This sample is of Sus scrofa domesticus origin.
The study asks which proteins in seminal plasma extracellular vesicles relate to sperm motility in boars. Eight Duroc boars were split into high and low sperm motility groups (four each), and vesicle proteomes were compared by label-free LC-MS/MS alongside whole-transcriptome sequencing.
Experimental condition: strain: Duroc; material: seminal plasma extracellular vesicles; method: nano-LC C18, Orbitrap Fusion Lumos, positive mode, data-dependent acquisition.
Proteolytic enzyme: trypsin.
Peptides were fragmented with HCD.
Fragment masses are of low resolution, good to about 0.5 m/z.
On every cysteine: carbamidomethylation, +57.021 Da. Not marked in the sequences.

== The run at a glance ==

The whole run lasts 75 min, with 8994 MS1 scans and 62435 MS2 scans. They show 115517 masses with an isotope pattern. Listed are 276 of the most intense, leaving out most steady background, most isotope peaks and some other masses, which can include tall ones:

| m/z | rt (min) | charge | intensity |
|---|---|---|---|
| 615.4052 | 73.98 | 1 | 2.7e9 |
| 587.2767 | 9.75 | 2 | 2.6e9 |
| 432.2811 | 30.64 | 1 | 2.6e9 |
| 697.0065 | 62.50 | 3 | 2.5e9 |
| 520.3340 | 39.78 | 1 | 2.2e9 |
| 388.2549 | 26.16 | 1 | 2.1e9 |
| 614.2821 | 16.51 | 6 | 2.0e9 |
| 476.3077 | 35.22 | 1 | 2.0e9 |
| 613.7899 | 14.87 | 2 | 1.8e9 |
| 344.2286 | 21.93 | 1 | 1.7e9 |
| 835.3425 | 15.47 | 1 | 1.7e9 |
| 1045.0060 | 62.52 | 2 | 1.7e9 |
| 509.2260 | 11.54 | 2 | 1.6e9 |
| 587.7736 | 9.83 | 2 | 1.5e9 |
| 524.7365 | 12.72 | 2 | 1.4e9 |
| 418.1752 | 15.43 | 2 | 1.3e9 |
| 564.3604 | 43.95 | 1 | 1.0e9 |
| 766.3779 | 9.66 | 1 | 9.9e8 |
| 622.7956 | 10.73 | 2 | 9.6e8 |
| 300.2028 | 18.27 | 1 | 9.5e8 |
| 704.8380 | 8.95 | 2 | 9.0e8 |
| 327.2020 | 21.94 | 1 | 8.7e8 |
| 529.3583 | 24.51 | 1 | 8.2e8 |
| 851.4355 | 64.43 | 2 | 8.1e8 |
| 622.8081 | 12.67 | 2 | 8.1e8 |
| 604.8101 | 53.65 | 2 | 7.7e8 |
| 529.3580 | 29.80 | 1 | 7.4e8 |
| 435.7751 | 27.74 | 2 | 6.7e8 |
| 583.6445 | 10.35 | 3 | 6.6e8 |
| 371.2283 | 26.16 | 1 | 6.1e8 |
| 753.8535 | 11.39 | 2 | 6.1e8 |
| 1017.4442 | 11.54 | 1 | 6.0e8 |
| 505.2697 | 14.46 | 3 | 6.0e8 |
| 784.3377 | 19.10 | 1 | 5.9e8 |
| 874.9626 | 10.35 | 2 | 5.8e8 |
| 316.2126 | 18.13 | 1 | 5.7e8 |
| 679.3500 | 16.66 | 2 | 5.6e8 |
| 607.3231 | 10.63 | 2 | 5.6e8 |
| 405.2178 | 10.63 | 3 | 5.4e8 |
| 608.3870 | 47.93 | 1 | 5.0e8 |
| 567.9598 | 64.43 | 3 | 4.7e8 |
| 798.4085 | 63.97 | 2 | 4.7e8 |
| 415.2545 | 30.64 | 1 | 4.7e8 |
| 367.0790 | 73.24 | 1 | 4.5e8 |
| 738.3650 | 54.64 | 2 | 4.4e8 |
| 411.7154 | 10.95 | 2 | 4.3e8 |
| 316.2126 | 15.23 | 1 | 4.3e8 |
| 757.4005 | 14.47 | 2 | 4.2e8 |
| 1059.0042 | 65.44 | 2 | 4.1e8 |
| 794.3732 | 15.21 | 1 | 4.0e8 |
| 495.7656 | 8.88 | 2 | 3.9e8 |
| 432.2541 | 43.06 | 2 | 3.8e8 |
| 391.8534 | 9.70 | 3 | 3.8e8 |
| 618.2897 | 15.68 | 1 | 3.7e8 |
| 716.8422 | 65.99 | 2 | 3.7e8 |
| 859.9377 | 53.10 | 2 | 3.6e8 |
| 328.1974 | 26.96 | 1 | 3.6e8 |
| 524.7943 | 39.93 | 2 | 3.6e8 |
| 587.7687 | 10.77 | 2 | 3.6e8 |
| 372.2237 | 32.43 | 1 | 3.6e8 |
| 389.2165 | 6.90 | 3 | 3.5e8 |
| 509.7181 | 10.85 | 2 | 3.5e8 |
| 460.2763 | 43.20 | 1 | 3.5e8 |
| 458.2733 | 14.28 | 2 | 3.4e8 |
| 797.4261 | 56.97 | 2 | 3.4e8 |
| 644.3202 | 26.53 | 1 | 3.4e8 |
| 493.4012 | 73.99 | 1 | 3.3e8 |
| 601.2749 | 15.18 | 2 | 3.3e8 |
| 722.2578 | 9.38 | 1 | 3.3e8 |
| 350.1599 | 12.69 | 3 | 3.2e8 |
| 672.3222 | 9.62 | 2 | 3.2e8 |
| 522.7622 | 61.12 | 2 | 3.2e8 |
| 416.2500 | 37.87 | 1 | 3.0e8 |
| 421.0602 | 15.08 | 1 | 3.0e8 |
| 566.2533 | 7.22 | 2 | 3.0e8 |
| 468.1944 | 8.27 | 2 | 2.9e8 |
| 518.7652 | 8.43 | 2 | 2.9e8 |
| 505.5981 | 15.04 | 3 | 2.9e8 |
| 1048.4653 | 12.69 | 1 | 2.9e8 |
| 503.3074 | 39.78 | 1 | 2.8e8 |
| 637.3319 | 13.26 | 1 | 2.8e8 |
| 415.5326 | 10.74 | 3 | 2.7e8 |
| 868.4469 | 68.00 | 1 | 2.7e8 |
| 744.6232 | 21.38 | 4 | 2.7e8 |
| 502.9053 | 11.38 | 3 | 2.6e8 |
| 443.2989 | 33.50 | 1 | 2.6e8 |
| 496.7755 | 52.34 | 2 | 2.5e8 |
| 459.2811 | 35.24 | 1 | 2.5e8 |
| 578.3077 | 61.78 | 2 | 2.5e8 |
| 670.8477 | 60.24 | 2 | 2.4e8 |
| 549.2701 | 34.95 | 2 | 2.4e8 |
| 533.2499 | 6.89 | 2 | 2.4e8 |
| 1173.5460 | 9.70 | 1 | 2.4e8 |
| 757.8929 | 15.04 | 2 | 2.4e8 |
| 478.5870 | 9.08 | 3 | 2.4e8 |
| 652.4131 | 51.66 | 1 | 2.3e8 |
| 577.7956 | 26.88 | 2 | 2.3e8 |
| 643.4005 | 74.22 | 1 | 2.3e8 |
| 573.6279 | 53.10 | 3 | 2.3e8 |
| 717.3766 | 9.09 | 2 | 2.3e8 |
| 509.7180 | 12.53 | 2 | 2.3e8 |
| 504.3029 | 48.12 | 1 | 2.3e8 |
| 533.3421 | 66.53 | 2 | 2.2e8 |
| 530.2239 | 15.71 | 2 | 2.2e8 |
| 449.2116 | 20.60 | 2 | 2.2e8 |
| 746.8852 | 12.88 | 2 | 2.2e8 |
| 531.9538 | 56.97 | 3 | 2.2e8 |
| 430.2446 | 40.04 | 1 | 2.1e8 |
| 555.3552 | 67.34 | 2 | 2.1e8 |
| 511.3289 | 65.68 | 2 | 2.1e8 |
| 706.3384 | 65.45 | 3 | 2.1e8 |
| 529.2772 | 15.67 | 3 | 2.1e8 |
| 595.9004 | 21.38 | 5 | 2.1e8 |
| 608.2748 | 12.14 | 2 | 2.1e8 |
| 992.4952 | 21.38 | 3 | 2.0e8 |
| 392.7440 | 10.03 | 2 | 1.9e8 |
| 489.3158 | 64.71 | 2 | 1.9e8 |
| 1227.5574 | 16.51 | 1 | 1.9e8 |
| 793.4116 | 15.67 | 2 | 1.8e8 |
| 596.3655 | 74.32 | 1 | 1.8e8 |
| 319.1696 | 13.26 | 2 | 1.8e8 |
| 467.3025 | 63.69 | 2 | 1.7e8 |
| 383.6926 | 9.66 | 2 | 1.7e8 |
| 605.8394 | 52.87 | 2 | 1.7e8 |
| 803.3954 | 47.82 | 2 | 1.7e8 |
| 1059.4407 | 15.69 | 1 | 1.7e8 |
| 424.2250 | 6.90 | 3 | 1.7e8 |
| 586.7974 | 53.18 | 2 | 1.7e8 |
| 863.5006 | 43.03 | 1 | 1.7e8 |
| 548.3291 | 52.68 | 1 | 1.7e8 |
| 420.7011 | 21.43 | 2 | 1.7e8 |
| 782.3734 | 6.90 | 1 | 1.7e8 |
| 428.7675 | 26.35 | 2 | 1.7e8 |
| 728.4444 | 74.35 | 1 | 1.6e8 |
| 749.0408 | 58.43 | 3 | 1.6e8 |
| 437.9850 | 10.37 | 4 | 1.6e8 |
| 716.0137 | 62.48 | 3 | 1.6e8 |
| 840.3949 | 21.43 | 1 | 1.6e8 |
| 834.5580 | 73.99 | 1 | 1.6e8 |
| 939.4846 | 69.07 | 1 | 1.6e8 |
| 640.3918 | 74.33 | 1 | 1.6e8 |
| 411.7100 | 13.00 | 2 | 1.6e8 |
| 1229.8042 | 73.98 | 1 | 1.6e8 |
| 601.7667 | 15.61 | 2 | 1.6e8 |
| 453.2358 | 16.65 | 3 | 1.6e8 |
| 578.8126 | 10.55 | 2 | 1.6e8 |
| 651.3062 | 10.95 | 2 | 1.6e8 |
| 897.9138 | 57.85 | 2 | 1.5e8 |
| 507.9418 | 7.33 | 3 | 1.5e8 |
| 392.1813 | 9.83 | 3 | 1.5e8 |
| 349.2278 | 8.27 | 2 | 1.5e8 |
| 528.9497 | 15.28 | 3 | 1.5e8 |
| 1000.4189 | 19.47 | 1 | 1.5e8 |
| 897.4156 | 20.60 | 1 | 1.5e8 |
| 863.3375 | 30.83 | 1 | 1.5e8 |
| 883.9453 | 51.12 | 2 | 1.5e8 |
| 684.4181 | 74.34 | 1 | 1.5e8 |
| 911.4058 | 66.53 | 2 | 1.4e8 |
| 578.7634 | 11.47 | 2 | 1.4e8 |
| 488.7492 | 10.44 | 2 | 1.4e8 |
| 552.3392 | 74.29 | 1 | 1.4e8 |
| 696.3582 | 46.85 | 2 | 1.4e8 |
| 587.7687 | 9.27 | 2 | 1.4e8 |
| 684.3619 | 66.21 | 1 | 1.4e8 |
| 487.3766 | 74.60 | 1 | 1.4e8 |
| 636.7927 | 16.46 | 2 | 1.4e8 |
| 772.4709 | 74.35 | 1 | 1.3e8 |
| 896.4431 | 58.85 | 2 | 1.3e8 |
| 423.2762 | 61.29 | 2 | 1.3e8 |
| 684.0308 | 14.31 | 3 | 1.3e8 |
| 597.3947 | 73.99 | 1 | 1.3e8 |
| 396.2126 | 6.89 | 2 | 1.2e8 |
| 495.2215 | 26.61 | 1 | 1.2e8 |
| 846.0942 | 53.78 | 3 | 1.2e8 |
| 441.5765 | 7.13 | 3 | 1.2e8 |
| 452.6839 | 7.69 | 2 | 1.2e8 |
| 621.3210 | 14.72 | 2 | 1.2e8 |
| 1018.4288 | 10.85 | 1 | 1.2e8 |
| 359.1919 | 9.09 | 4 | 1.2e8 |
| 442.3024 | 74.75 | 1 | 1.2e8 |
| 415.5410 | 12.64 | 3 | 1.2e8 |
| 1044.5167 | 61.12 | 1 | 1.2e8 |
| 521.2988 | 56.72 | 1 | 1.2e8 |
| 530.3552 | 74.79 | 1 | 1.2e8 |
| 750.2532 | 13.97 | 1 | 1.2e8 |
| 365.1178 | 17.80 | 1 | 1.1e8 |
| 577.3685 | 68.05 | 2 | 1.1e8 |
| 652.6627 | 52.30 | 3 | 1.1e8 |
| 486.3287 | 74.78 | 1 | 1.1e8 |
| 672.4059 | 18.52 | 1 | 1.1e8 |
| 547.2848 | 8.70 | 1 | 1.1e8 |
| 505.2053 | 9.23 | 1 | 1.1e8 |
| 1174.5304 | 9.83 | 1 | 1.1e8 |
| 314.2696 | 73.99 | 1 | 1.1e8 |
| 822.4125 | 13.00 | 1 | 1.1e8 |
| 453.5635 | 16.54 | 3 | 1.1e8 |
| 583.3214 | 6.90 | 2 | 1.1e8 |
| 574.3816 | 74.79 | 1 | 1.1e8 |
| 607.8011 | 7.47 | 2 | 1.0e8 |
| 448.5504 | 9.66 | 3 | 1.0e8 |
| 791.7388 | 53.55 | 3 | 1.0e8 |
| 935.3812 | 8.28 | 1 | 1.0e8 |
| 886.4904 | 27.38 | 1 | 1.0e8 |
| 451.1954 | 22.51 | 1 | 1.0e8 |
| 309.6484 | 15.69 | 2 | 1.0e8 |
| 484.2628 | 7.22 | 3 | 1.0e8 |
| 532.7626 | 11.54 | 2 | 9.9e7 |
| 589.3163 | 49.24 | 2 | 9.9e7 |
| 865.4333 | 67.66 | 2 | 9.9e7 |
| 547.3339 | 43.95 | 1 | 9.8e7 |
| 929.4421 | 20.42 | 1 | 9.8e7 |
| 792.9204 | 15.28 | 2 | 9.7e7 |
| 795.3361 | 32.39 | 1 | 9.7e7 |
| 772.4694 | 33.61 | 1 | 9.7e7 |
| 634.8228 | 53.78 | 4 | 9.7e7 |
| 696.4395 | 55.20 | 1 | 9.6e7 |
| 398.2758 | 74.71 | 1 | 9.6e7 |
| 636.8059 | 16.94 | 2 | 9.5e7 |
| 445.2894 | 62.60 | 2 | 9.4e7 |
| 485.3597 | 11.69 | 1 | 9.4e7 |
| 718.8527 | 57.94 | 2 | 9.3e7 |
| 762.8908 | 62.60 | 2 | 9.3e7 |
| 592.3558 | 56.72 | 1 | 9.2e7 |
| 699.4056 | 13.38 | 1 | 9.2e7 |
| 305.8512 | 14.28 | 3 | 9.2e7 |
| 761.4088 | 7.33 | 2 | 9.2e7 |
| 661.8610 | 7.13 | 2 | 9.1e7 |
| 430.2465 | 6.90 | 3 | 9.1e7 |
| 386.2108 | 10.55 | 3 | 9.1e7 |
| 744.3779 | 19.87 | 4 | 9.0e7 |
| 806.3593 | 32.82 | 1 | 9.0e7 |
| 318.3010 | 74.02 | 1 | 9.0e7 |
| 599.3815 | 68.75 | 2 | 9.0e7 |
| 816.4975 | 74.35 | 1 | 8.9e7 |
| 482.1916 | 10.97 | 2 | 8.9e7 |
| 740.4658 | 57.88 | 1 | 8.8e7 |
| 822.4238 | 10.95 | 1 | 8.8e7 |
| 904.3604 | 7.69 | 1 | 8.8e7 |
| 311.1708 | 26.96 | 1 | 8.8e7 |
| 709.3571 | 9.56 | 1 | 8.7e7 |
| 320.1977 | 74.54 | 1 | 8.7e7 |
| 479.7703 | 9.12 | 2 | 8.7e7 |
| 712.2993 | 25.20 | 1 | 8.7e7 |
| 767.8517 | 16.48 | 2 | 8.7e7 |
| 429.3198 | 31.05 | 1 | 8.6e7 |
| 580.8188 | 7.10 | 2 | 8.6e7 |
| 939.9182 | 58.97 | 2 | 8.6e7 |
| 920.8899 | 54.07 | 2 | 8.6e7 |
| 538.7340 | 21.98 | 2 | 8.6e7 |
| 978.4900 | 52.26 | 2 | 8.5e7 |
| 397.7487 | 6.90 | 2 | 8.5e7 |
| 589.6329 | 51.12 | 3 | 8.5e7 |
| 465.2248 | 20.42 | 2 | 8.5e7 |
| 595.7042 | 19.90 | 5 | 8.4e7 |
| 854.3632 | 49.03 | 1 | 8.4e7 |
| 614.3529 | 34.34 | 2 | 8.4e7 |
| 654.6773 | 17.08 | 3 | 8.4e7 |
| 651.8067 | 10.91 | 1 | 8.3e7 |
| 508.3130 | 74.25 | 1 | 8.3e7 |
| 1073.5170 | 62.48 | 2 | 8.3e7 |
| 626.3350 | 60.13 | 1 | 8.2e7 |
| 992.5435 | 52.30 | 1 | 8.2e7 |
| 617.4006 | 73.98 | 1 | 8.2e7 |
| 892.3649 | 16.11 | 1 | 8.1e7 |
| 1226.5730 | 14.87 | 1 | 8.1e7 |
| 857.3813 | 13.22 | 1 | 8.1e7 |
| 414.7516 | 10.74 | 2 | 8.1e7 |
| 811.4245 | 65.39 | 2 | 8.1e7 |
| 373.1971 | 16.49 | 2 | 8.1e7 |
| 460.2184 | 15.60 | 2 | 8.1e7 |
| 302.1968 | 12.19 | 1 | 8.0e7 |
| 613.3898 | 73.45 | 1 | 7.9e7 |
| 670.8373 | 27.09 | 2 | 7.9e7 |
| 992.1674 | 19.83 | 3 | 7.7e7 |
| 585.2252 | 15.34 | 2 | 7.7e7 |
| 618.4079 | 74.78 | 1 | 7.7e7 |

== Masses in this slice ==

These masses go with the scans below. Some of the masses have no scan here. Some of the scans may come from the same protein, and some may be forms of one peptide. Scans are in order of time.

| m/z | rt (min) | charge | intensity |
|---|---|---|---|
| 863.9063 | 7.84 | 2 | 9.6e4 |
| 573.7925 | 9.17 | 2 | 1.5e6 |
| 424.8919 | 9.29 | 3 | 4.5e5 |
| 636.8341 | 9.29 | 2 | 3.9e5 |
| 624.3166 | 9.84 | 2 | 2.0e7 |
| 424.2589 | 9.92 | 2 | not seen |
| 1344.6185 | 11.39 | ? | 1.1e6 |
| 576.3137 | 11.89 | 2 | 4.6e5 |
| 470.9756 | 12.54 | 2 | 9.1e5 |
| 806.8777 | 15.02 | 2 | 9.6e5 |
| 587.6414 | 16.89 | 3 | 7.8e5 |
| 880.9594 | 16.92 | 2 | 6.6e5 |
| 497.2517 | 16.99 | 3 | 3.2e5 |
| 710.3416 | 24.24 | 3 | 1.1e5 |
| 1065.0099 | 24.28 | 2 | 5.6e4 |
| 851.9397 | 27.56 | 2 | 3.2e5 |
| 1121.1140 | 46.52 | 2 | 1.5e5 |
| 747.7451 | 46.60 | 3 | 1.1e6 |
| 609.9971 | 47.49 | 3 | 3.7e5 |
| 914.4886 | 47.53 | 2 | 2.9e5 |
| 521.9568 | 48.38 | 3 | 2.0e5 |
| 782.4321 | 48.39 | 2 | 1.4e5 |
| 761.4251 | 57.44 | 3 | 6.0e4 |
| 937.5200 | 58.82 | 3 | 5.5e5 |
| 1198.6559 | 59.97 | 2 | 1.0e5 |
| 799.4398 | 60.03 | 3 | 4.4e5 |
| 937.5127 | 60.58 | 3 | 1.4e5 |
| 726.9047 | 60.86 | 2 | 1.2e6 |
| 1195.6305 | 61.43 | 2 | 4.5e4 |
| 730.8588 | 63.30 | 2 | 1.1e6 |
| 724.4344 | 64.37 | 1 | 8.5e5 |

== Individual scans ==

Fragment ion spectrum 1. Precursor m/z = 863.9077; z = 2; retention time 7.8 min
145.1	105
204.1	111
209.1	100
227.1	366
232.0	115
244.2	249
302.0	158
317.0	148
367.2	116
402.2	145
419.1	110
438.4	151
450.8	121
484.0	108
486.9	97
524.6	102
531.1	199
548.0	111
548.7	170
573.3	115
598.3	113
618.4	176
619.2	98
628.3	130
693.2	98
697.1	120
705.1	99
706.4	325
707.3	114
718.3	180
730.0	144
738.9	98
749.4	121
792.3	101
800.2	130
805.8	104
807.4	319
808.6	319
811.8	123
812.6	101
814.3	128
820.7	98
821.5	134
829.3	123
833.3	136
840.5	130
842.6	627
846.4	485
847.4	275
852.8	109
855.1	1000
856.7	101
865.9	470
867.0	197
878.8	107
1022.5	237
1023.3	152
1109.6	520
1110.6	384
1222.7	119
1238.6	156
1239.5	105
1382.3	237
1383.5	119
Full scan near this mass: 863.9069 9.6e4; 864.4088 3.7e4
Top candidate: SRTGSESSQTGTSAASGR (confidence 99%)
Protein: Eukaryotic translation initiation factor 4B (A0A8D1VS30)
Fragment ions: 232.0 [y2]; 706.4 [y8]; 807.4 [y9]; 1022.5 [y11]; 1109.6 [y12]; 1238.6 [y13]; 820.7 [y17++]; 244.2 [b2]; 402.2 [b4]; 618.4 [b6]; 792.3 [b8]; 227.1 [b2-NH3]; 317.0 [a3]; 705.1 [b7 or b15++]; 855.1 [precursor-H2O++]; 707.3 [y8 isotope]; 1023.3 [y11 isotope]; 1110.6 [y12 isotope]; 1239.5 [y13 isotope]

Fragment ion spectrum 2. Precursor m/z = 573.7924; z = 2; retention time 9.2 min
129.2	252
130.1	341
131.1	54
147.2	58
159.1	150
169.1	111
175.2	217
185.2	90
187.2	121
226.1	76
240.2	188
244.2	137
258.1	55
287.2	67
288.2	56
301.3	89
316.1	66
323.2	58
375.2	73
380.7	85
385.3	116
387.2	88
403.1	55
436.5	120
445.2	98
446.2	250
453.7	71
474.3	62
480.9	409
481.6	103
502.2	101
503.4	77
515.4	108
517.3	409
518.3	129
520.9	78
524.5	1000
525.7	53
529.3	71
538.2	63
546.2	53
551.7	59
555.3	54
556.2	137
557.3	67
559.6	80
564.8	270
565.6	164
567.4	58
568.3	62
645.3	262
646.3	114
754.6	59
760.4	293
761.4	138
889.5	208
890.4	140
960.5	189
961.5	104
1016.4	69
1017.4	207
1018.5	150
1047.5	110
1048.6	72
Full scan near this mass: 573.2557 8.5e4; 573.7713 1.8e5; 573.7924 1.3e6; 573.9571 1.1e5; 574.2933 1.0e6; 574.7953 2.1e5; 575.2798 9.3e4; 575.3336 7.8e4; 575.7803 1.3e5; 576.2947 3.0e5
Top candidate: VSAEDKAAAER (confidence 99%)
Protein: Guanine nucleotide-binding protein G(i) subunit alpha-2 (GNAI2, Q06AS6)
Fragment ions: 175.2 [y1]; 375.2 [y3]; 446.2 [y4]; 517.3 [y5]; 645.3 [y6]; 323.2 [y6++]; 760.4 [y7]; 380.7 [y7++]; 889.5 [y8]; 445.2 [y8++]; 960.5 [y9]; 480.9 [y9++]; 1047.5 [y10]; 524.5 [y10++]; 187.2 [b2]; 258.1 [b3]; 387.2 [b4]; 502.2 [b5]; 287.2 [y2-NH3]; 515.4 [y10-H2O++]; 169.1 [b2-H2O]; 240.2 [b3-H2O]; 159.1 [a2]; 474.3 [a5]; 564.8 [precursor-H2O++]; 518.3 [y5 isotope]; 646.3 [y6 isotope]; 761.4 [y7 isotope]; 890.4 [y8 isotope]; 961.5 [y9 isotope]; 1048.6 [y10 isotope]

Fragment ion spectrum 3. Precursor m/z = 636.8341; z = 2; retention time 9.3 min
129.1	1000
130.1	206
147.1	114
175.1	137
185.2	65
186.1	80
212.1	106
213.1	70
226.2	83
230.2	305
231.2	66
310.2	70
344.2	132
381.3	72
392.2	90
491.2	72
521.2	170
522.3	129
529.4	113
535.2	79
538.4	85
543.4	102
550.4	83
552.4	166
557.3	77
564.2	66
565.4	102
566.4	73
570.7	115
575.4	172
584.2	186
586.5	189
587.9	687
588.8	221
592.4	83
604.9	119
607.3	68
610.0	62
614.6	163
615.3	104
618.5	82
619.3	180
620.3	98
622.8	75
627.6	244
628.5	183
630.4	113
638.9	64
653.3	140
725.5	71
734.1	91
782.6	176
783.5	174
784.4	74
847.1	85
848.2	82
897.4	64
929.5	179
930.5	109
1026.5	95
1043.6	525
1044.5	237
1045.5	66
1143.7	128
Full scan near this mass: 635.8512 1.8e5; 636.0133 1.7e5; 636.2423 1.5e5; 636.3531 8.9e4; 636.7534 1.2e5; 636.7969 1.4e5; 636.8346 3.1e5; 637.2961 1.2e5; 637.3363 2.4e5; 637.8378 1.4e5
Top candidate: TKNFESGKAYK (confidence 99%)
Protein: Synaptosomal-associated protein (SNAP23, A0A287AHK8)
Fragment ions: 147.1 [y1]; 310.2 [y2]; 381.3 [y3]; 653.3 [y6]; 782.6 [y7]; 929.5 [y8]; 1043.6 [y9]; 586.5 [y10++]; 230.2 [b2]; 344.2 [b3]; 491.2 [b4]; 129.1 [y1-H2O]; 1026.5 [y9-NH3]; 212.1 [b2-H2O]; 930.5 [y8 isotope]; 1044.5 [y9 isotope]

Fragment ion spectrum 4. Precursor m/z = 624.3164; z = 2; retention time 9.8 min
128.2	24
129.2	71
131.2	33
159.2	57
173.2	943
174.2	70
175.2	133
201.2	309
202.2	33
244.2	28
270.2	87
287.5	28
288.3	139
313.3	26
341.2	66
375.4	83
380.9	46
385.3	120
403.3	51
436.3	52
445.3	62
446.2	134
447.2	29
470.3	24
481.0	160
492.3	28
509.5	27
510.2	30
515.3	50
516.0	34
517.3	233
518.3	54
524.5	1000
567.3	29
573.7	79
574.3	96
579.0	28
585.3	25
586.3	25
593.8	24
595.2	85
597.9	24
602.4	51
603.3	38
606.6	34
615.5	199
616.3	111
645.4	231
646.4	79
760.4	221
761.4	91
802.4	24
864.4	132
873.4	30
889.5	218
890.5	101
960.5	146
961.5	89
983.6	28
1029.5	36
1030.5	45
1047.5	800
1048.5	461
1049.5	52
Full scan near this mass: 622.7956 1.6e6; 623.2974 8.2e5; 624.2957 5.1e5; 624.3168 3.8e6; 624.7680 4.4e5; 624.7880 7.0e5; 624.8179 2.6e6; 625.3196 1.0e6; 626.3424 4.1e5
Relative to scan 2, this peptide measures about 101.05 Da heavier. The peaks in common include scan 2's y6, y7, y8, y8++, y9, y9++, y10 and y10++. Moved by the same mass: scan 2's b2 to 288.3 (b3 here), b5 to 603.3 (b6 here).
Top candidate: TVSAEDKAAAER (confidence 99%)
Protein: Guanine nucleotide-binding protein G(i) subunit alpha-2 (GNAI2, Q06AS6)
Fragment ions: 175.2 [y1]; 375.4 [y3]; 446.2 [y4]; 517.3 [y5]; 645.4 [y6]; 760.4 [y7]; 889.5 [y8]; 445.3 [y8++]; 960.5 [y9]; 481.0 [y9++]; 1047.5 [y10]; 524.5 [y10++]; 201.2 [b2]; 288.3 [b3]; 603.3 [b6]; 802.4 [b8]; 873.4 [b9]; 1029.5 [y10-H2O]; 1030.5 [y10-NH3]; 270.2 [b3-H2O]; 341.2 [b4-H2O]; 470.3 [b5-H2O]; 585.3 [b6-H2O]; 173.2 [a2]; 615.5 [precursor-H2O++]; 447.2 [y4 isotope]; 518.3 [y5 isotope]; 646.4 [y6 isotope]; 761.4 [y7 isotope]; 890.5 [y8 isotope]; 961.5 [y9 isotope]; 1048.5 [y10 isotope]

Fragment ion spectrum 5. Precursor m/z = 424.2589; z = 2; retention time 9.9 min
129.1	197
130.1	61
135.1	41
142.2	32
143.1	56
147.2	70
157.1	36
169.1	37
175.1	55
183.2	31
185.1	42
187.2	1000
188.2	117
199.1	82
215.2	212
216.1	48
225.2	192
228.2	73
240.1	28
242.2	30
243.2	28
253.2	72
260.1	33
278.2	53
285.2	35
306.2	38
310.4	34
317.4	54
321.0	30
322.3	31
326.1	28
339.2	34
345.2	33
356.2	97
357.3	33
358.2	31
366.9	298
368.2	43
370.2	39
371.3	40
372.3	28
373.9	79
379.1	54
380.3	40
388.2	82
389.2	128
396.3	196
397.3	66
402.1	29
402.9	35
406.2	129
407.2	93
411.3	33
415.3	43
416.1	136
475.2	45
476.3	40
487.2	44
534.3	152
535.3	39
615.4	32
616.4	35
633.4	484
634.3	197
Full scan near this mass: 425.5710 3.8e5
Top candidate: TIVKQMK (confidence 99%)
Protein: Guanine nucleotide-binding protein G(i) subunit alpha-2 (GNAI2, Q06AS6)
Fragment ions: 147.2 [y1]; 278.2 [y2]; 406.2 [y3]; 534.3 [y4]; 633.4 [y5]; 215.2 [b2]; 129.1 [y1-H2O]; 260.1 [y2-H2O]; 388.2 [y3-H2O]; 389.2 [y3-NH3]; 616.4 [y5-NH3]; 187.2 [a2]; 535.3 [y4 isotope]; 634.3 [y5 isotope]

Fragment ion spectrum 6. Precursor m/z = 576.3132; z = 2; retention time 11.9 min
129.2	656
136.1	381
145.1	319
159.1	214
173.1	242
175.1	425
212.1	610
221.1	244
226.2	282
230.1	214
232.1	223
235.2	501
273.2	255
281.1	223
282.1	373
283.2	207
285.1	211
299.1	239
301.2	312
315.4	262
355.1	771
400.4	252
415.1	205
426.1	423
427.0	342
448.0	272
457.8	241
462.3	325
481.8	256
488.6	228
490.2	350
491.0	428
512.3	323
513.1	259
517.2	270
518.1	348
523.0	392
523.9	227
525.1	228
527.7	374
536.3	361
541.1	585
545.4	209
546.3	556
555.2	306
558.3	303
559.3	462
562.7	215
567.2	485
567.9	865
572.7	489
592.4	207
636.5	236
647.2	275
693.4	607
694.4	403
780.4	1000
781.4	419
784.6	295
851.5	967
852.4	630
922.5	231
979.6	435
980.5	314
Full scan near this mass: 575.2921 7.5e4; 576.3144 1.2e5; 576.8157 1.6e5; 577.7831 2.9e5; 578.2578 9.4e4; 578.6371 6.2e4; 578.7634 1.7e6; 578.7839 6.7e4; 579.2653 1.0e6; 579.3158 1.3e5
Top candidate: ATGAASGGYIKR (confidence 99%)
Protein: Synaptosomal-associated protein (SNAP23, A0A287AHK8)
Fragment ions: 175.1 [y1]; 693.4 [y6]; 780.4 [y7]; 851.5 [y8]; 922.5 [y9]; 979.6 [y10]; 490.2 [y10++]; 173.1 [b2]; 230.1 [b3]; 301.2 [b4]; 285.1 [y2-H2O]; 212.1 [b3-H2O]; 145.1 [a2]; 273.2 [a4]; 567.2 [precursor-H2O++]; 136.1 [immonium Y]; 781.4 [y7 isotope]; 852.4 [y8 isotope]; 980.5 [y10 isotope]

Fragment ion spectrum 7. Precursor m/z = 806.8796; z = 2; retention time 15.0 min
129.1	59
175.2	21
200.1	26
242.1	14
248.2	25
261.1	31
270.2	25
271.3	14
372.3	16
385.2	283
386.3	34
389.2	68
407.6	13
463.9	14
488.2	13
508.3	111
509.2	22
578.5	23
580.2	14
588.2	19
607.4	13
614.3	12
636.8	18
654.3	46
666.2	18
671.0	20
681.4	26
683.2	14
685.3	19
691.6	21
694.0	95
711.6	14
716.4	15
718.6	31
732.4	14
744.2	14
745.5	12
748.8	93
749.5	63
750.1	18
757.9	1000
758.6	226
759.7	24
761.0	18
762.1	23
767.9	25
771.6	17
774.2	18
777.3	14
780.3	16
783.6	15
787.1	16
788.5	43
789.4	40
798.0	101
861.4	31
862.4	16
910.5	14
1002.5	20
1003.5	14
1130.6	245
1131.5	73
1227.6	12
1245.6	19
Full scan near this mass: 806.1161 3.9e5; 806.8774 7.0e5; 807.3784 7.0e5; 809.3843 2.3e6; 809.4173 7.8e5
Top candidate: no confident match

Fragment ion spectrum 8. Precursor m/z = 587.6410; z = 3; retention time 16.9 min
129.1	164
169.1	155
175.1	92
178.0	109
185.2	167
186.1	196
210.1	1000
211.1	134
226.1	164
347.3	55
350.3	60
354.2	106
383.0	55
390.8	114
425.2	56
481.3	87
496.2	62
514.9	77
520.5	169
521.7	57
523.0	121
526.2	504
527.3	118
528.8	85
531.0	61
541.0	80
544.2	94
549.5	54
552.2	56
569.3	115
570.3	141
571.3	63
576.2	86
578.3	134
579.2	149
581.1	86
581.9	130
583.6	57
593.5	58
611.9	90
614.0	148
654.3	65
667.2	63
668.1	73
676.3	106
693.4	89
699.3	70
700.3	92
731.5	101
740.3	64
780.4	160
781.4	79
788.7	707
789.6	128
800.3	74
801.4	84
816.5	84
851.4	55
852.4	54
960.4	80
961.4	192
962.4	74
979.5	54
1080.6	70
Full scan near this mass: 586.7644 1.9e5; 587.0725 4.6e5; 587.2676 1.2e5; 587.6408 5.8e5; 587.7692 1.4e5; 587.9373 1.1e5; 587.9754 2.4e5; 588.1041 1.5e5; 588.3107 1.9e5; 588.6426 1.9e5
Compared with scan 6, the neutral mass is about 609.29 Da heavier. Recurring here: scan 6's y1, y6, y7, y8 and y10.
Top candidate: GQPQQAATGAASGGYIKR (confidence 99%)
Protein: Synaptosomal-associated protein (SNAP23, A0A287AHK8)
Fragment ions: 175.1 [y1]; 579.2 [y4]; 693.4 [y6]; 347.3 [y6++]; 780.4 [y7]; 390.8 [y7++]; 851.4 [y8]; 979.5 [y10]; 1080.6 [y11]; 541.0 [y11++]; 576.2 [y12++]; 611.9 [y13++]; 788.7 [y16++]; 186.1 [b2]; 169.1 [b2-NH3]; 526.2 [y16+++ or b12-H2O++]; 676.3 [y14++ or y6-NH3]; 581.9 [precursor-H2O+++]; 781.4 [y7 isotope]

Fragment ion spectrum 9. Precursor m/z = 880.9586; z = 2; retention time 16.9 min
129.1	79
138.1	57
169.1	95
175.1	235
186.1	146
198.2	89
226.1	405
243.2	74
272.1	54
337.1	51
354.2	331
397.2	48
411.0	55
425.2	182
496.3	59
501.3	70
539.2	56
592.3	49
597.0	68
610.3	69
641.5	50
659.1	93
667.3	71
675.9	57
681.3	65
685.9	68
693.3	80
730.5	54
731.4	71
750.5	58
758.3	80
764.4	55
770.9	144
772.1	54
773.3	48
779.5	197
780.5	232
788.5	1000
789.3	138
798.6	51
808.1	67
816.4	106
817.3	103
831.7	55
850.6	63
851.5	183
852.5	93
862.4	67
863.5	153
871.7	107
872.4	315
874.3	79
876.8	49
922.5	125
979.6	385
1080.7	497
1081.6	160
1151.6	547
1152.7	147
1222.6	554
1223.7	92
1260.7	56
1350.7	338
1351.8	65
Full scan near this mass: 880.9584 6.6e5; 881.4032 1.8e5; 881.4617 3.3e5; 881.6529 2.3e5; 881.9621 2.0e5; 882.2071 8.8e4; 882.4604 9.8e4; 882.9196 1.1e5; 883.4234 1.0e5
Same neutral mass as scan 8, at another charge and at about the same time. Shared peaks include that scan's b2, y1, y6, y7, y8, y10, y11 and y16++.
Top candidate: GQPQQAATGAASGGYIKR (confidence 99%)
Protein: Synaptosomal-associated protein (SNAP23, A0A287AHK8)
Fragment ions: 175.1 [y1]; 693.3 [y6]; 780.5 [y7]; 851.5 [y8]; 922.5 [y9]; 979.6 [y10]; 1080.7 [y11]; 1151.6 [y12]; 1222.6 [y13]; 1350.7 [y14]; 675.9 [y14++]; 788.5 [y16++]; 186.1 [b2]; 539.2 [b5]; 610.3 [b6]; 681.3 [b7]; 779.5 [y16-H2O++]; 169.1 [b2-NH3]; 592.3 [b6-H2O]; 764.4 [b8-H2O]; 872.4 [precursor-H2O++]; 1081.6 [y11 isotope]; 1152.7 [y12 isotope]; 1223.7 [y13 isotope]; 1351.8 [y14 isotope]

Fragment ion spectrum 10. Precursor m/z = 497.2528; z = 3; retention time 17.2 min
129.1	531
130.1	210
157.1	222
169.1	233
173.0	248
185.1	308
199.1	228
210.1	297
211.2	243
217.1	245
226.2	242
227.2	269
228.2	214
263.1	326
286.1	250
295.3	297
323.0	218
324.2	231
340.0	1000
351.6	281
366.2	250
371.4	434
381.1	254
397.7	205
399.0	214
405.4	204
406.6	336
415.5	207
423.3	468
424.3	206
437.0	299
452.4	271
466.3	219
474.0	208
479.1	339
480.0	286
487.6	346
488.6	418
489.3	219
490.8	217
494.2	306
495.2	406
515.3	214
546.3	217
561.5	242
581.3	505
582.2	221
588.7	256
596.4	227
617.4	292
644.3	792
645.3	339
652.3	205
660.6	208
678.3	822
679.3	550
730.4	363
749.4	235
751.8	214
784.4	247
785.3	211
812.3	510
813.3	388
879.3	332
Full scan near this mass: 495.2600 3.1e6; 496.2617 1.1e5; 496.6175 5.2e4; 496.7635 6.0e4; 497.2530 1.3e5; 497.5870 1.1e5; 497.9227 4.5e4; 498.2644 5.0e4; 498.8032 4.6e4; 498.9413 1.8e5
Top candidate: TRQEEPAPSLGPHA (confidence 99%)
Protein: Transmembrane protein 52 (TMEM52, A0A287AJZ6)
Fragment ions: 227.2 [y2]; 324.2 [y3]; 381.1 [y4]; 494.2 [y5]; 581.3 [y6]; 678.3 [y7]; 340.0 [y7++]; 749.4 [y8]; 488.6 [y10++]; 515.3 [b4]; 644.3 [b5]; 371.4 [b6++]; 812.3 [b7]; 406.6 [b7++]; 397.7 [b7-H2O++]; 546.3 [b10-H2O++]; 582.2 [y6 isotope]; 645.3 [b5 isotope]

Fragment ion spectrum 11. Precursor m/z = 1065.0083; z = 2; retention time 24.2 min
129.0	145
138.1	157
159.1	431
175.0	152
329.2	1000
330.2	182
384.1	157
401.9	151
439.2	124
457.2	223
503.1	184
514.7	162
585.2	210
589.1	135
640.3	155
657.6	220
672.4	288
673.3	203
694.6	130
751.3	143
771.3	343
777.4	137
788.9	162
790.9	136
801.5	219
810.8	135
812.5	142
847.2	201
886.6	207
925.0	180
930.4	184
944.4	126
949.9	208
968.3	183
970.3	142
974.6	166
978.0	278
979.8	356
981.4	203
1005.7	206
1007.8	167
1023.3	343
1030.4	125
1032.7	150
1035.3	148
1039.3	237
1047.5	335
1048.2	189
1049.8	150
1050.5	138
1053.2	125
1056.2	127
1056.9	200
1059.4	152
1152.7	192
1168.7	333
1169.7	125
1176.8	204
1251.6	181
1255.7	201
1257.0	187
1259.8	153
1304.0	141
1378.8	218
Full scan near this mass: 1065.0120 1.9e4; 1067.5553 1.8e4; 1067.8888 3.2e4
Top candidate: ATWGDGGDNSPSNVVSKQPGR (confidence 99%)
Protein: Synaptosomal-associated protein (SNAP23, A0A287AHK8)
Fragment ions: 175.0 [y1]; 329.2 [y3]; 457.2 [y4]; 585.2 [y5]; 672.4 [y6]; 1168.7 [y11]; 1255.7 [y12]; 439.2 [y4-H2O]; 944.4 [b10-NH3]; 771.3 [y7 or y15++]; 1056.2 [precursor-H2O++]; 159.1 [immonium W]; 1169.7 [y11 isotope]

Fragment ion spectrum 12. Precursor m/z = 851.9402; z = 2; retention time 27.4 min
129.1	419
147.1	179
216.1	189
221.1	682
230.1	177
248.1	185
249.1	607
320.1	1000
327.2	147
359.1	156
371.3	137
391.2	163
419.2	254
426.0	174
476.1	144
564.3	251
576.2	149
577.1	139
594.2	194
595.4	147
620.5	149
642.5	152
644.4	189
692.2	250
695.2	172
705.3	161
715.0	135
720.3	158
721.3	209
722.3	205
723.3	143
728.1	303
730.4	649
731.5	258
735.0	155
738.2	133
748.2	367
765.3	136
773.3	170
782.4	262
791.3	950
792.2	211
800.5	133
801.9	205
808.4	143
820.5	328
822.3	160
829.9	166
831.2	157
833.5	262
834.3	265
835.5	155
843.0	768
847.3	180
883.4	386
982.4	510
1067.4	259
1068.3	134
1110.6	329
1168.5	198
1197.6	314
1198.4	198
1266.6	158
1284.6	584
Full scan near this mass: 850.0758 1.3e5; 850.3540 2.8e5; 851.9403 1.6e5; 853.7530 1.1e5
Top candidate: TFAVSSKVTSMSTQTK (confidence 99%)
Protein: Charged multivesicular body protein 2B (CHMP2B, A0A8D1YKV7)
Fragment ions: 147.1 [y1]; 248.1 [y2]; 564.3 [y5]; 695.2 [y6]; 782.4 [y7]; 883.4 [y8]; 982.4 [y9]; 1110.6 [y10]; 1197.6 [y11]; 1284.6 [y12]; 728.1 [y14++]; 249.1 [b2]; 320.1 [b3]; 419.2 [b4]; 721.3 [b7]; 820.5 [b8]; 129.1 [y1-H2O]; 230.1 [y2-H2O]; 1266.6 [y12-H2O]; 221.1 [a2]; 391.2 [a4]; 843.0 [precursor-H2O++]; 1198.4 [y11 isotope]

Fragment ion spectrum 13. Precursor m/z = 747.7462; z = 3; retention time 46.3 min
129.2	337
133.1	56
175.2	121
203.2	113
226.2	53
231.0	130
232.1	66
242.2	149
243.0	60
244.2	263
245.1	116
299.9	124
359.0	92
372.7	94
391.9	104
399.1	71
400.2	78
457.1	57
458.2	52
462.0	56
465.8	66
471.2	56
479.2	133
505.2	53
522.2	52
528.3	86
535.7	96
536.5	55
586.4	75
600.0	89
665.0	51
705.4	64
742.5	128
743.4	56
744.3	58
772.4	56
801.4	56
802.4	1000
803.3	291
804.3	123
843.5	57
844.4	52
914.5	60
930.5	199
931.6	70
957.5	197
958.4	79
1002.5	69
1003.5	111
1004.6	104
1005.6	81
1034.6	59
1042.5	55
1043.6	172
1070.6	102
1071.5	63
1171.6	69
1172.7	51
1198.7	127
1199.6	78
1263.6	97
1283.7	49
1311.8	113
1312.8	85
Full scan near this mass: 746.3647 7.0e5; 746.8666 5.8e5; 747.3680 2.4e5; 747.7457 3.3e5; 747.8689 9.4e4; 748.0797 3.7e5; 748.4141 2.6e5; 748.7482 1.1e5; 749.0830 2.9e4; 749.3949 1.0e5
Top candidate: AVSRNPFANIQLKPTVTNDR (confidence 99%)
Protein: BAR/IMD domain-containing adapter protein 2 (A0A480HME1)
Fragment ions: 175.2 [y1]; 505.2 [y4]; 705.4 [y6]; 802.4 [y7]; 930.5 [y8]; 465.8 [y8++]; 1043.6 [y9]; 1171.6 [y10]; 914.5 [y16++]; 528.3 [b5]; 772.4 [b7]; 843.5 [b8]; 957.5 [b9]; 479.2 [b9++]; 1070.6 [b10]; 535.7 [b10++]; 1198.7 [b11]; 600.0 [b11++]; 1311.8 [b12]; 803.3 [y7 isotope]; 931.6 [y8 isotope]; 958.4 [b9 isotope]; 1071.5 [b10 isotope]; 1172.7 [y10 isotope]; 1199.6 [b11 isotope]; 1312.8 [b12 isotope]

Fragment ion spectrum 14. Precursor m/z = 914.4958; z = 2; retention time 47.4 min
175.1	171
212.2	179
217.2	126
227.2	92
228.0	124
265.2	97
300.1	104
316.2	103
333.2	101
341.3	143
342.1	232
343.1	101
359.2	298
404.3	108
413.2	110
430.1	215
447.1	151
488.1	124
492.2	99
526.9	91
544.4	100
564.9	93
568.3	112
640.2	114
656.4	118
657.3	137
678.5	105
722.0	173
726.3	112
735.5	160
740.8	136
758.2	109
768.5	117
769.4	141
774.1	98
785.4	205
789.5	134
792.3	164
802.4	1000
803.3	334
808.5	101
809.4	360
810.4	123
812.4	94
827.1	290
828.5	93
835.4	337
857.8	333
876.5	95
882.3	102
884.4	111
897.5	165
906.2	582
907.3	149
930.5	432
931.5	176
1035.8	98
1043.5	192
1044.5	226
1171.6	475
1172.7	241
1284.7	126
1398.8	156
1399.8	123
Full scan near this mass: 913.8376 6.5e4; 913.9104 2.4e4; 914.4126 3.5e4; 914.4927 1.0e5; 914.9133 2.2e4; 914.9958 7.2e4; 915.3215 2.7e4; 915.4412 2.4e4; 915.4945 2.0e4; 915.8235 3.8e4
Relative to scan 13, this peptide measures about 413.24 Da lighter. Recurring here: that scan's y1, y7, y8, y9 and y10. Shifted by that mass: scan 13's b7 to 359.2 (b3 here), b8 to 430.1 (b4 here), b9 to 544.4 (b5 here), b10 to 657.3 (b6 here), b11 to 785.4 (b7 here).
Top candidate: NPFANIQLKPTVTNDR (confidence 99%)
Protein: BAR/IMD domain-containing adapter protein 2 (A0A480HME1)
Fragment ions: 175.1 [y1]; 404.3 [y3]; 802.4 [y7]; 930.5 [y8]; 1043.5 [y9]; 1171.6 [y10]; 1284.7 [y11]; 1398.8 [y12]; 735.5 [y13++]; 809.4 [y14++]; 857.8 [y15++]; 212.2 [b2]; 359.2 [b3]; 430.1 [b4]; 544.4 [b5]; 657.3 [b6]; 785.4 [b7]; 488.1 [y4-NH3]; 342.1 [b3-NH3]; 413.2 [b4-NH3]; 640.2 [b6-NH3]; 768.5 [b7-NH3]; 803.3 [y7 isotope]; 931.5 [y8 isotope]; 1172.7 [y10 isotope]; 1399.8 [y12 isotope]

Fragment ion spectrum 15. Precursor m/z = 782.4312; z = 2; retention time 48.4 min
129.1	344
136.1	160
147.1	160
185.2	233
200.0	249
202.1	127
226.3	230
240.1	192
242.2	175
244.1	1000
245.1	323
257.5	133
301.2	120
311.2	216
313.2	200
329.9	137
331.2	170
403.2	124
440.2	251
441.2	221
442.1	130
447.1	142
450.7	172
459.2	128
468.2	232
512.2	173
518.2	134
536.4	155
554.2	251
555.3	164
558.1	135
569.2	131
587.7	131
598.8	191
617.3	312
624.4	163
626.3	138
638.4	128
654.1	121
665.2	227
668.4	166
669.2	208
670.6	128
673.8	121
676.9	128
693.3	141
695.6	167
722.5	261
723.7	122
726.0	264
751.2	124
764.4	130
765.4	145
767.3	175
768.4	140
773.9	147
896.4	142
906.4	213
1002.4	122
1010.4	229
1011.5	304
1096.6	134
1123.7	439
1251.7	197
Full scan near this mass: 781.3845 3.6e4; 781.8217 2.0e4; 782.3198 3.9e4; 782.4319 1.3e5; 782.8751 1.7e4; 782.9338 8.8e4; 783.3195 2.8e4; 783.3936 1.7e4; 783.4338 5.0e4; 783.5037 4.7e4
Top candidate: (ac)-AAQKINEGLEHLAK (confidence 99%)
Protein: Gamma-soluble NSF attachment protein (NAPG, A0A4X1VMV5)
Fragment ions: 147.1 [y1]; 331.2 [y3]; 468.2 [y4]; 767.3 [y7]; 896.4 [y8]; 1010.4 [y9]; 1123.7 [y10]; 1251.7 [y11]; 726.0 [y13++]; 185.2 [b2]; 313.2 [b3]; 554.2 [b5]; 668.4 [b6]; 1096.6 [b10]; 129.1 [y1-H2O]; 200.0 [y2-H2O]; 693.3 [y6-NH3]; 536.4 [b5-H2O]; 617.3 [b11++ or y11-H2O++]

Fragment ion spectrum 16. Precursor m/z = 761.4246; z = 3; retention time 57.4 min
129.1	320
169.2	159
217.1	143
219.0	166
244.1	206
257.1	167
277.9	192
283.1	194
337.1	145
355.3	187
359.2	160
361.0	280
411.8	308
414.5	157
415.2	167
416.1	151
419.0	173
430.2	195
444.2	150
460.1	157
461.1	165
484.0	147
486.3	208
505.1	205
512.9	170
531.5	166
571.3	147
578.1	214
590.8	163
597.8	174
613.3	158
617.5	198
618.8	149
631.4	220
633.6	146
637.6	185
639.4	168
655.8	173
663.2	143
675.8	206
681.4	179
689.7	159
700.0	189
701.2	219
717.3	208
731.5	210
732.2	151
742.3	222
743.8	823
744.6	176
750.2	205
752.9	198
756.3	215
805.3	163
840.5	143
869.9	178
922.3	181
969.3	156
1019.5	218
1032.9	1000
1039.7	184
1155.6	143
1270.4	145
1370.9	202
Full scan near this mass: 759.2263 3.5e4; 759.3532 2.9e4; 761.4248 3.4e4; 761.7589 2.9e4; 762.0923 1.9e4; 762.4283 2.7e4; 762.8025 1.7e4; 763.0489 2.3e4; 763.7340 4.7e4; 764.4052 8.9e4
Top candidate: none found

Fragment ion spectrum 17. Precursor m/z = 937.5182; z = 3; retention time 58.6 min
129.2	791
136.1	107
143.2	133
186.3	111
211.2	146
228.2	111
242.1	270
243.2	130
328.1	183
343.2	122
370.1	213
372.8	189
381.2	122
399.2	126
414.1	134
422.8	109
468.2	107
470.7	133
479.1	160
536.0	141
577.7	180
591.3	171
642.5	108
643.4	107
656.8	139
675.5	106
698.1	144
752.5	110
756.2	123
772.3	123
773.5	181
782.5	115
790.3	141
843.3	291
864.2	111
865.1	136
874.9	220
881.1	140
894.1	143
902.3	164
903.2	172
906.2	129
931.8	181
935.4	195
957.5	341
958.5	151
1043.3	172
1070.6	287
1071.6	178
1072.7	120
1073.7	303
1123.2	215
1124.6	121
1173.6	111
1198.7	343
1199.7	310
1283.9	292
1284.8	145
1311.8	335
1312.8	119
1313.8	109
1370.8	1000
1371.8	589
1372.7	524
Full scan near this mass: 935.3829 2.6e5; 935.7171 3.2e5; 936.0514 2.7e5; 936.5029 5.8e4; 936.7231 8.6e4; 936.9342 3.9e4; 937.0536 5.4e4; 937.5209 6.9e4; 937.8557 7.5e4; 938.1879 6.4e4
Top candidate: AVSRNPFANIQLKPTVTNDRSAPLLS via the M+1 peak (confidence 45%)
Protein: BAR/IMD domain-containing adapter protein 2 (A0A480HME1), if the peptide is right
Fragment ions: 1073.7 [y10]; 1370.8 [y13]; 957.5 [b9]; 1070.6 [b10]; 536.0 [b10++]; 1311.8 [b12]; 143.2 [a2]; 656.8 [y18+++ or b12++]; 1198.7 [b11 or y22++]; 958.5 [b9 isotope]; 1071.6 [b10 isotope]; 1312.8 [b12 isotope]; 1371.8 [y13 isotope]

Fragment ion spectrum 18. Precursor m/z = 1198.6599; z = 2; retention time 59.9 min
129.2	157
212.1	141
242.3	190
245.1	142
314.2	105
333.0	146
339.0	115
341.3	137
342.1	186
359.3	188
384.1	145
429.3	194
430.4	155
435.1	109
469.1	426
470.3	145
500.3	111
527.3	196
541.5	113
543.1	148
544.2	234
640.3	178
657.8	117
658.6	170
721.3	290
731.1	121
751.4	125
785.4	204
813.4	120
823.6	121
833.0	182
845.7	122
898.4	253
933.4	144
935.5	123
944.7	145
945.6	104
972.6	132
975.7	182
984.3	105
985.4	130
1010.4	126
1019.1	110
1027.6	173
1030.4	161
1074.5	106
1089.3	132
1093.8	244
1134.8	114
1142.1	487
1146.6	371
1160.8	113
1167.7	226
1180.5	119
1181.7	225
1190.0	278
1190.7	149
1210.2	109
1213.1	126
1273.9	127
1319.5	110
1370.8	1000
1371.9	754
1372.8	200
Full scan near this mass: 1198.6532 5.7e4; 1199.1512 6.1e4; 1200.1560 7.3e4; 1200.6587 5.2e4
Compared with scan 14, the neutral mass is about 568.33 Da heavier. The peaks in common include scan 14's b2, b3, b5 and b7. Moved by the same mass: scan 14's y3 to 972.6 (y9 here), y7 to 1370.8 (y13 here).
Top candidate: NPFANIQLKPTVTNDRSAPLLS (confidence 99%)
Protein: BAR/IMD domain-containing adapter protein 2 (A0A480HME1)
Fragment ions: 429.3 [y4]; 500.3 [y5]; 972.6 [y9]; 1273.9 [y12]; 1370.8 [y13]; 212.1 [b2]; 359.3 [b3]; 544.2 [b5]; 785.4 [b7]; 898.4 [b8]; 1146.6 [b21++]; 314.2 [y3-H2O]; 342.1 [b3-NH3]; 527.3 [b5-NH3]; 640.3 [b6-NH3]; 1190.0 [precursor-H2O++]; 1371.9 [y13 isotope]

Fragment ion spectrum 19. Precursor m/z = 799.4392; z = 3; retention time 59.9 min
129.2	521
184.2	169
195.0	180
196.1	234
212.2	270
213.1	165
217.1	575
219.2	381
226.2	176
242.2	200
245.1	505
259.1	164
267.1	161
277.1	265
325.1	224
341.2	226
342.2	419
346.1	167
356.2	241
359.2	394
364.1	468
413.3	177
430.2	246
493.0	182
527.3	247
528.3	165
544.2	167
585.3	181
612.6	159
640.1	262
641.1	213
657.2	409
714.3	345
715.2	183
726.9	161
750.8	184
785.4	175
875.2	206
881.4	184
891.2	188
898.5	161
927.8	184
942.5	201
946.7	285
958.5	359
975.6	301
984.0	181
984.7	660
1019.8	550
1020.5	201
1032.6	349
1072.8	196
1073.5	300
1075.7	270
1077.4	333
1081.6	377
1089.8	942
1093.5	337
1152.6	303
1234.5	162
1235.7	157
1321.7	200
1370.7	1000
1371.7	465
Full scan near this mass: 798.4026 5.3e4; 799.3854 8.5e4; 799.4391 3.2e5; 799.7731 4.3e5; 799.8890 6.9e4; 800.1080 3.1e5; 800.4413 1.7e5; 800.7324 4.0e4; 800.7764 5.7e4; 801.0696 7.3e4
Same neutral mass as scan 18, in a different charge state and at about the same time. The peaks in common include that scan's b2, b3, b5, b7, b8 and y13.
Top candidate: NPFANIQLKPTVTNDRSAPLLS (confidence 99%)
Protein: BAR/IMD domain-containing adapter protein 2 (A0A480HME1)
Fragment ions: 219.2 [y2]; 1073.5 [y10]; 1370.7 [y13]; 984.0 [y18++]; 1019.8 [y19++]; 1093.5 [y20++]; 212.2 [b2]; 359.2 [b3]; 430.2 [b4]; 544.2 [b5]; 785.4 [b7]; 898.5 [b8]; 984.7 [b18++]; 1089.8 [b20++]; 726.9 [b20+++]; 195.0 [b2-NH3]; 341.2 [b3-H2O]; 342.2 [b3-NH3]; 413.3 [b4-NH3]; 527.3 [b5-NH3]; 881.4 [b8-NH3]; 1371.7 [y13 isotope]

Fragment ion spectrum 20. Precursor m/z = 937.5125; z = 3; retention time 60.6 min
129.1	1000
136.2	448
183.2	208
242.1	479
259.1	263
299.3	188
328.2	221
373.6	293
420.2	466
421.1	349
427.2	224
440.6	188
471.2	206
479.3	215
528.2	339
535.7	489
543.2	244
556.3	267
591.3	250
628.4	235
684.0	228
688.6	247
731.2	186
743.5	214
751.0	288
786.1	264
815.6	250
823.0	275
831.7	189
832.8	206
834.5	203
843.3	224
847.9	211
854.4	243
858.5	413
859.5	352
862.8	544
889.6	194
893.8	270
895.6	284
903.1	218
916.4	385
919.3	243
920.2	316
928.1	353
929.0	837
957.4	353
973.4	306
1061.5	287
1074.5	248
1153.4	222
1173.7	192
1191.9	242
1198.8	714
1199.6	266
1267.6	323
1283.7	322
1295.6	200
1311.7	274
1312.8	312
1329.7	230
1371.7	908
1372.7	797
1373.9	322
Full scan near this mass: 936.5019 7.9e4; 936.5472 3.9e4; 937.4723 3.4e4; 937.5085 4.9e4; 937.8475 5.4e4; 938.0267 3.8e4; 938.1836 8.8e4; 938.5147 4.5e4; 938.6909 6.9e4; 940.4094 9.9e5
Against scan 13, this peptide measures about 569.30 Da heavier. The peaks in common include that scan's b5, b8, b9, b9++, b10++ and b12. Moved by the same mass: scan 13's y4 to 1074.5 (y10 here), y7 to 1371.7 (y13 here).
Top candidate: AVSRNPFANIQLKPTVTN(deam)DRSAPLLS (confidence 98%)
Protein: BAR/IMD domain-containing adapter protein 2 (A0A480HME1)
Fragment ions: 743.5 [y7]; 858.5 [y8]; 973.4 [y9]; 1074.5 [y10]; 1173.7 [y11]; 1371.7 [y13]; 528.2 [b5]; 843.3 [b8]; 957.4 [b9]; 479.3 [b9++]; 535.7 [b10++]; 1311.7 [b12]; 1191.9 [b22++]; 1372.7 [y13 isotope]

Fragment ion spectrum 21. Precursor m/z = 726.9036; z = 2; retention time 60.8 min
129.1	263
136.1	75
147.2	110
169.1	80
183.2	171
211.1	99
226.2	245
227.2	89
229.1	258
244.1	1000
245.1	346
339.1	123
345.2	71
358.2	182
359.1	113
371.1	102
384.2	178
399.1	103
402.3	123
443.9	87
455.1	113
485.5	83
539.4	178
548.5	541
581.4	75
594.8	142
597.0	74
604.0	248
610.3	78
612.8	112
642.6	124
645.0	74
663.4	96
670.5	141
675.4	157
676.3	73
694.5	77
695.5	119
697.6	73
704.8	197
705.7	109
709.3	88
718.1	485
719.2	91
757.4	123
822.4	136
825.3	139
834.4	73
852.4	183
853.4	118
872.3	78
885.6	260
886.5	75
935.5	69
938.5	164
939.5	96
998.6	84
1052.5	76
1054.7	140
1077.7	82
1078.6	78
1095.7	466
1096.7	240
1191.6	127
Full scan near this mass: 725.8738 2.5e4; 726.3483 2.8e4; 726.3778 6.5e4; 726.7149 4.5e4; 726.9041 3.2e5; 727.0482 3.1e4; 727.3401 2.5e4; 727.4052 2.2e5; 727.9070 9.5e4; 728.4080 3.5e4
Top candidate: (ac)-ADEPIKEILGTPK (confidence 99%)
Protein: Transmembrane protein 100 (TMEM100, A0A8D0VUB3)
Fragment ions: 147.2 [y1]; 244.1 [y2]; 345.2 [y3]; 402.3 [y4]; 757.4 [y7]; 885.6 [y8]; 998.6 [y9]; 1095.7 [y10]; 548.5 [y10++]; 612.8 [y11++]; 670.5 [y12++]; 229.1 [b2]; 358.2 [b3]; 455.1 [b4]; 825.3 [b7]; 938.5 [b8]; 129.1 [y1-H2O]; 226.2 [y2-H2O]; 384.2 [y4-H2O]; 610.3 [y6-H2O]; 1077.7 [y10-H2O]; 211.1 [b2-H2O]; 1191.6 [b11-H2O]; 718.1 [precursor-H2O++]; 886.5 [y8 isotope]; 939.5 [b8 isotope]; 1096.7 [y10 isotope]

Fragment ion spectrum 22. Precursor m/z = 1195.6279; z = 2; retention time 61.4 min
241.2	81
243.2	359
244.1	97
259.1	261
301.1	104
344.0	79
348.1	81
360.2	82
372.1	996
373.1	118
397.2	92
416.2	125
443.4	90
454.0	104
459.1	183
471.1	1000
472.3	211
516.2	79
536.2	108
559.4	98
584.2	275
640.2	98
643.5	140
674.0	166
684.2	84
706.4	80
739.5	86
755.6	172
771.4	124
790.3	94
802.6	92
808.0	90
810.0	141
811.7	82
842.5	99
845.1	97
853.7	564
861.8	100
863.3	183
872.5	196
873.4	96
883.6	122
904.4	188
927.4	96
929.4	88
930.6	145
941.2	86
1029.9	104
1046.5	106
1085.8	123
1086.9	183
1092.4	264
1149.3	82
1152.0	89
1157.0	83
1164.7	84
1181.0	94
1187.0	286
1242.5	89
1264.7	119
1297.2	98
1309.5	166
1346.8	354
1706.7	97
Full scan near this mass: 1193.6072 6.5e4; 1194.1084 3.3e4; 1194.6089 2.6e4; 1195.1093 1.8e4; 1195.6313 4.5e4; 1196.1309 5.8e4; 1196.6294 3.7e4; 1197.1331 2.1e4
Top candidate: (ac)-AEEVITPVYCTGVSAQVQKLR (confidence 99%)
Protein: Calpain-1 catalytic subunit (CAPN1, P35750)
Fragment ions: 416.2 [y3]; 643.5 [y5]; 771.4 [y6]; 842.5 [y7]; 929.4 [y8]; 1085.8 [y10]; 1346.8 [y12]; 674.0 [y12++]; 755.6 [y13++]; 853.7 [y15++]; 243.2 [b2]; 372.1 [b3]; 471.1 [b4]; 584.2 [b5]; 863.3 [b8-H2O]; 344.0 [a3]; 443.4 [a4]; 373.1 [b3 isotope]; 472.3 [b4 isotope]

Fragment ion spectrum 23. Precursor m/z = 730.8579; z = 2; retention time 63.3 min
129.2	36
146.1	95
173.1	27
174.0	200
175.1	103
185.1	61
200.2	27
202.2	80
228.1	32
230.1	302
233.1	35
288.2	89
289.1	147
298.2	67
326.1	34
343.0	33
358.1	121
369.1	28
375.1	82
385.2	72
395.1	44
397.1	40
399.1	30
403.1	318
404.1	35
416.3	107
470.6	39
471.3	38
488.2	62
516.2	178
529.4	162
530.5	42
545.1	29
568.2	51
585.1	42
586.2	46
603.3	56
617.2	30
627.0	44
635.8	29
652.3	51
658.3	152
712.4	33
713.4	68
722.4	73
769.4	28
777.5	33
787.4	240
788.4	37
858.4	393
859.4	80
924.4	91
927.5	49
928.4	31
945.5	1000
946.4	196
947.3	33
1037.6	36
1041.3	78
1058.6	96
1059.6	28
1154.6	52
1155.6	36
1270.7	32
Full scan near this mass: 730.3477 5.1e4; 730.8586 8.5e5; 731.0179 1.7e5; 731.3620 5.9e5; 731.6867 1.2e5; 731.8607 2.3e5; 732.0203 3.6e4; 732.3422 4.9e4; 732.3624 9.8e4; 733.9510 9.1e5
Top candidate: (ac)-MDNLSAEELQLR (confidence 99%)
Protein: Synaptosomal-associated protein (SNAP23, A0A287AHK8)
Fragment ions: 175.1 [y1]; 288.2 [y2]; 416.3 [y3]; 529.4 [y4]; 658.3 [y5]; 787.4 [y6]; 858.4 [y7]; 945.5 [y8]; 1058.6 [y9]; 174.0 [b1]; 289.1 [b2]; 403.1 [b3]; 516.2 [b4]; 603.3 [b5]; 769.4 [y6-H2O]; 927.5 [y8-H2O]; 1154.6 [y10-H2O]; 1270.7 [y11-NH3]; 586.2 [b5-NH3]; 146.1 [a1]; 375.1 [a3]; 488.2 [a4]; 404.1 [b3 isotope]; 530.5 [y4 isotope]; 788.4 [y6 isotope]; 859.4 [y7 isotope]; 928.4 [y8-H2O isotope]; 946.4 [y8 isotope]; 1059.6 [y9 isotope]

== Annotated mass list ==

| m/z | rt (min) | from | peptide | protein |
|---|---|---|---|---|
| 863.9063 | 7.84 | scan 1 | SRTGSESSQTGTSAASGR | Eukaryotic translation initiation factor 4B (A0A8D1VS30) |
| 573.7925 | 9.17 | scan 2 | VSAEDKAAAER | GNAI2 |
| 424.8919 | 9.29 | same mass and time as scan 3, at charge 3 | TKNFESGKAYK | SNAP23 |
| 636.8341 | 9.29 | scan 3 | TKNFESGKAYK | SNAP23 |
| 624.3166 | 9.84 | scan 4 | TVSAEDKAAAER | GNAI2 |
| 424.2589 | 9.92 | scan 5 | TIVKQMK | GNAI2 |
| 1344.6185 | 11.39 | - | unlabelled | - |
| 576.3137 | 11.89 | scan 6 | ATGAASGGYIKR | SNAP23 |
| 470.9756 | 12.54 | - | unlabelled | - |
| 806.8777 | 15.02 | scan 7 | unlabelled | - |
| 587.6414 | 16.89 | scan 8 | GQPQQAATGAASGGYIKR | SNAP23 |
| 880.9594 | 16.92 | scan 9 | GQPQQAATGAASGGYIKR | SNAP23 |
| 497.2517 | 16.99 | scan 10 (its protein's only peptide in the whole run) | TRQEEPAPSLGPHA | TMEM52 (rests on one peptide) |
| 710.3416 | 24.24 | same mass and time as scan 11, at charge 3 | ATWGDGGDNSPSNVVSKQPGR | SNAP23 |
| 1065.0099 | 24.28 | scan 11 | ATWGDGGDNSPSNVVSKQPGR | SNAP23 |
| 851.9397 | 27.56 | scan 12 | TFAVSSKVTSMSTQTK | CHMP2B |
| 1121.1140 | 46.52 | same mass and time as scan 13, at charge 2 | AVSRNPFANIQLKPTVTNDR | BAR/IMD domain-containing adapter protein 2 (A0A480HME1) |
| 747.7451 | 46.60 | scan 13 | AVSRNPFANIQLKPTVTNDR | BAR/IMD domain-containing adapter protein 2 (A0A480HME1) |
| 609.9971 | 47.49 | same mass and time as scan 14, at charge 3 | NPFANIQLKPTVTNDR | BAR/IMD domain-containing adapter protein 2 (A0A480HME1) |
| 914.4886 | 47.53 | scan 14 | NPFANIQLKPTVTNDR | BAR/IMD domain-containing adapter protein 2 (A0A480HME1) |
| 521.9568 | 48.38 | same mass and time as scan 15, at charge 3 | (ac)-AAQKINEGLEHLAK | NAPG |
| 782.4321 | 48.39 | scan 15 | (ac)-AAQKINEGLEHLAK | NAPG |
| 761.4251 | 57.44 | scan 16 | unlabelled | - |
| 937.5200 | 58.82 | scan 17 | AVSRNPFANIQLKPTVTNDRSAPLLS via the M+1 peak (only a guess) | BAR/IMD domain-containing adapter protein 2 (A0A480HME1), if the peptide is right |
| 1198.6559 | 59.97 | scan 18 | NPFANIQLKPTVTNDRSAPLLS | BAR/IMD domain-containing adapter protein 2 (A0A480HME1) |
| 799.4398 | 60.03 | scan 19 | NPFANIQLKPTVTNDRSAPLLS | BAR/IMD domain-containing adapter protein 2 (A0A480HME1) |
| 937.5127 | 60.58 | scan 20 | AVSRNPFANIQLKPTVTN(deam)DRSAPLLS | BAR/IMD domain-containing adapter protein 2 (A0A480HME1) |
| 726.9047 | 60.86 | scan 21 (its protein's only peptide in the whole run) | (ac)-ADEPIKEILGTPK | TMEM100 (rests on one peptide) |
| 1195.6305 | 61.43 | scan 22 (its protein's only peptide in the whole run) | (ac)-AEEVITPVYCTGVSAQVQKLR | CAPN1 (rests on one peptide) |
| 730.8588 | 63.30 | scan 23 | (ac)-MDNLSAEELQLR | SNAP23 |
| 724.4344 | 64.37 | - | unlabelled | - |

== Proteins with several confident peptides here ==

- Scans 2, 4 and 5: 3 peptides of Guanine nucleotide-binding protein G(i) subunit alpha-2 (GNAI2, Q06AS6). These scans cover residues 4-15 and 48-54 of its 355 residues.
- Scans 3, 6, 8, 9, 11 and 23: 5 peptides of Synaptosomal-associated protein (SNAP23, A0A287AHK8). These scans cover residues 1-12, 101-132 and 136-153 of its 222 residues.
- Scans 13, 14, 18, 19 and 20: 4 peptides of BAR/IMD domain-containing adapter protein 2 (A0A480HME1). These scans cover residues 539-564 of its 564 residues. Scan 17 may belong here too.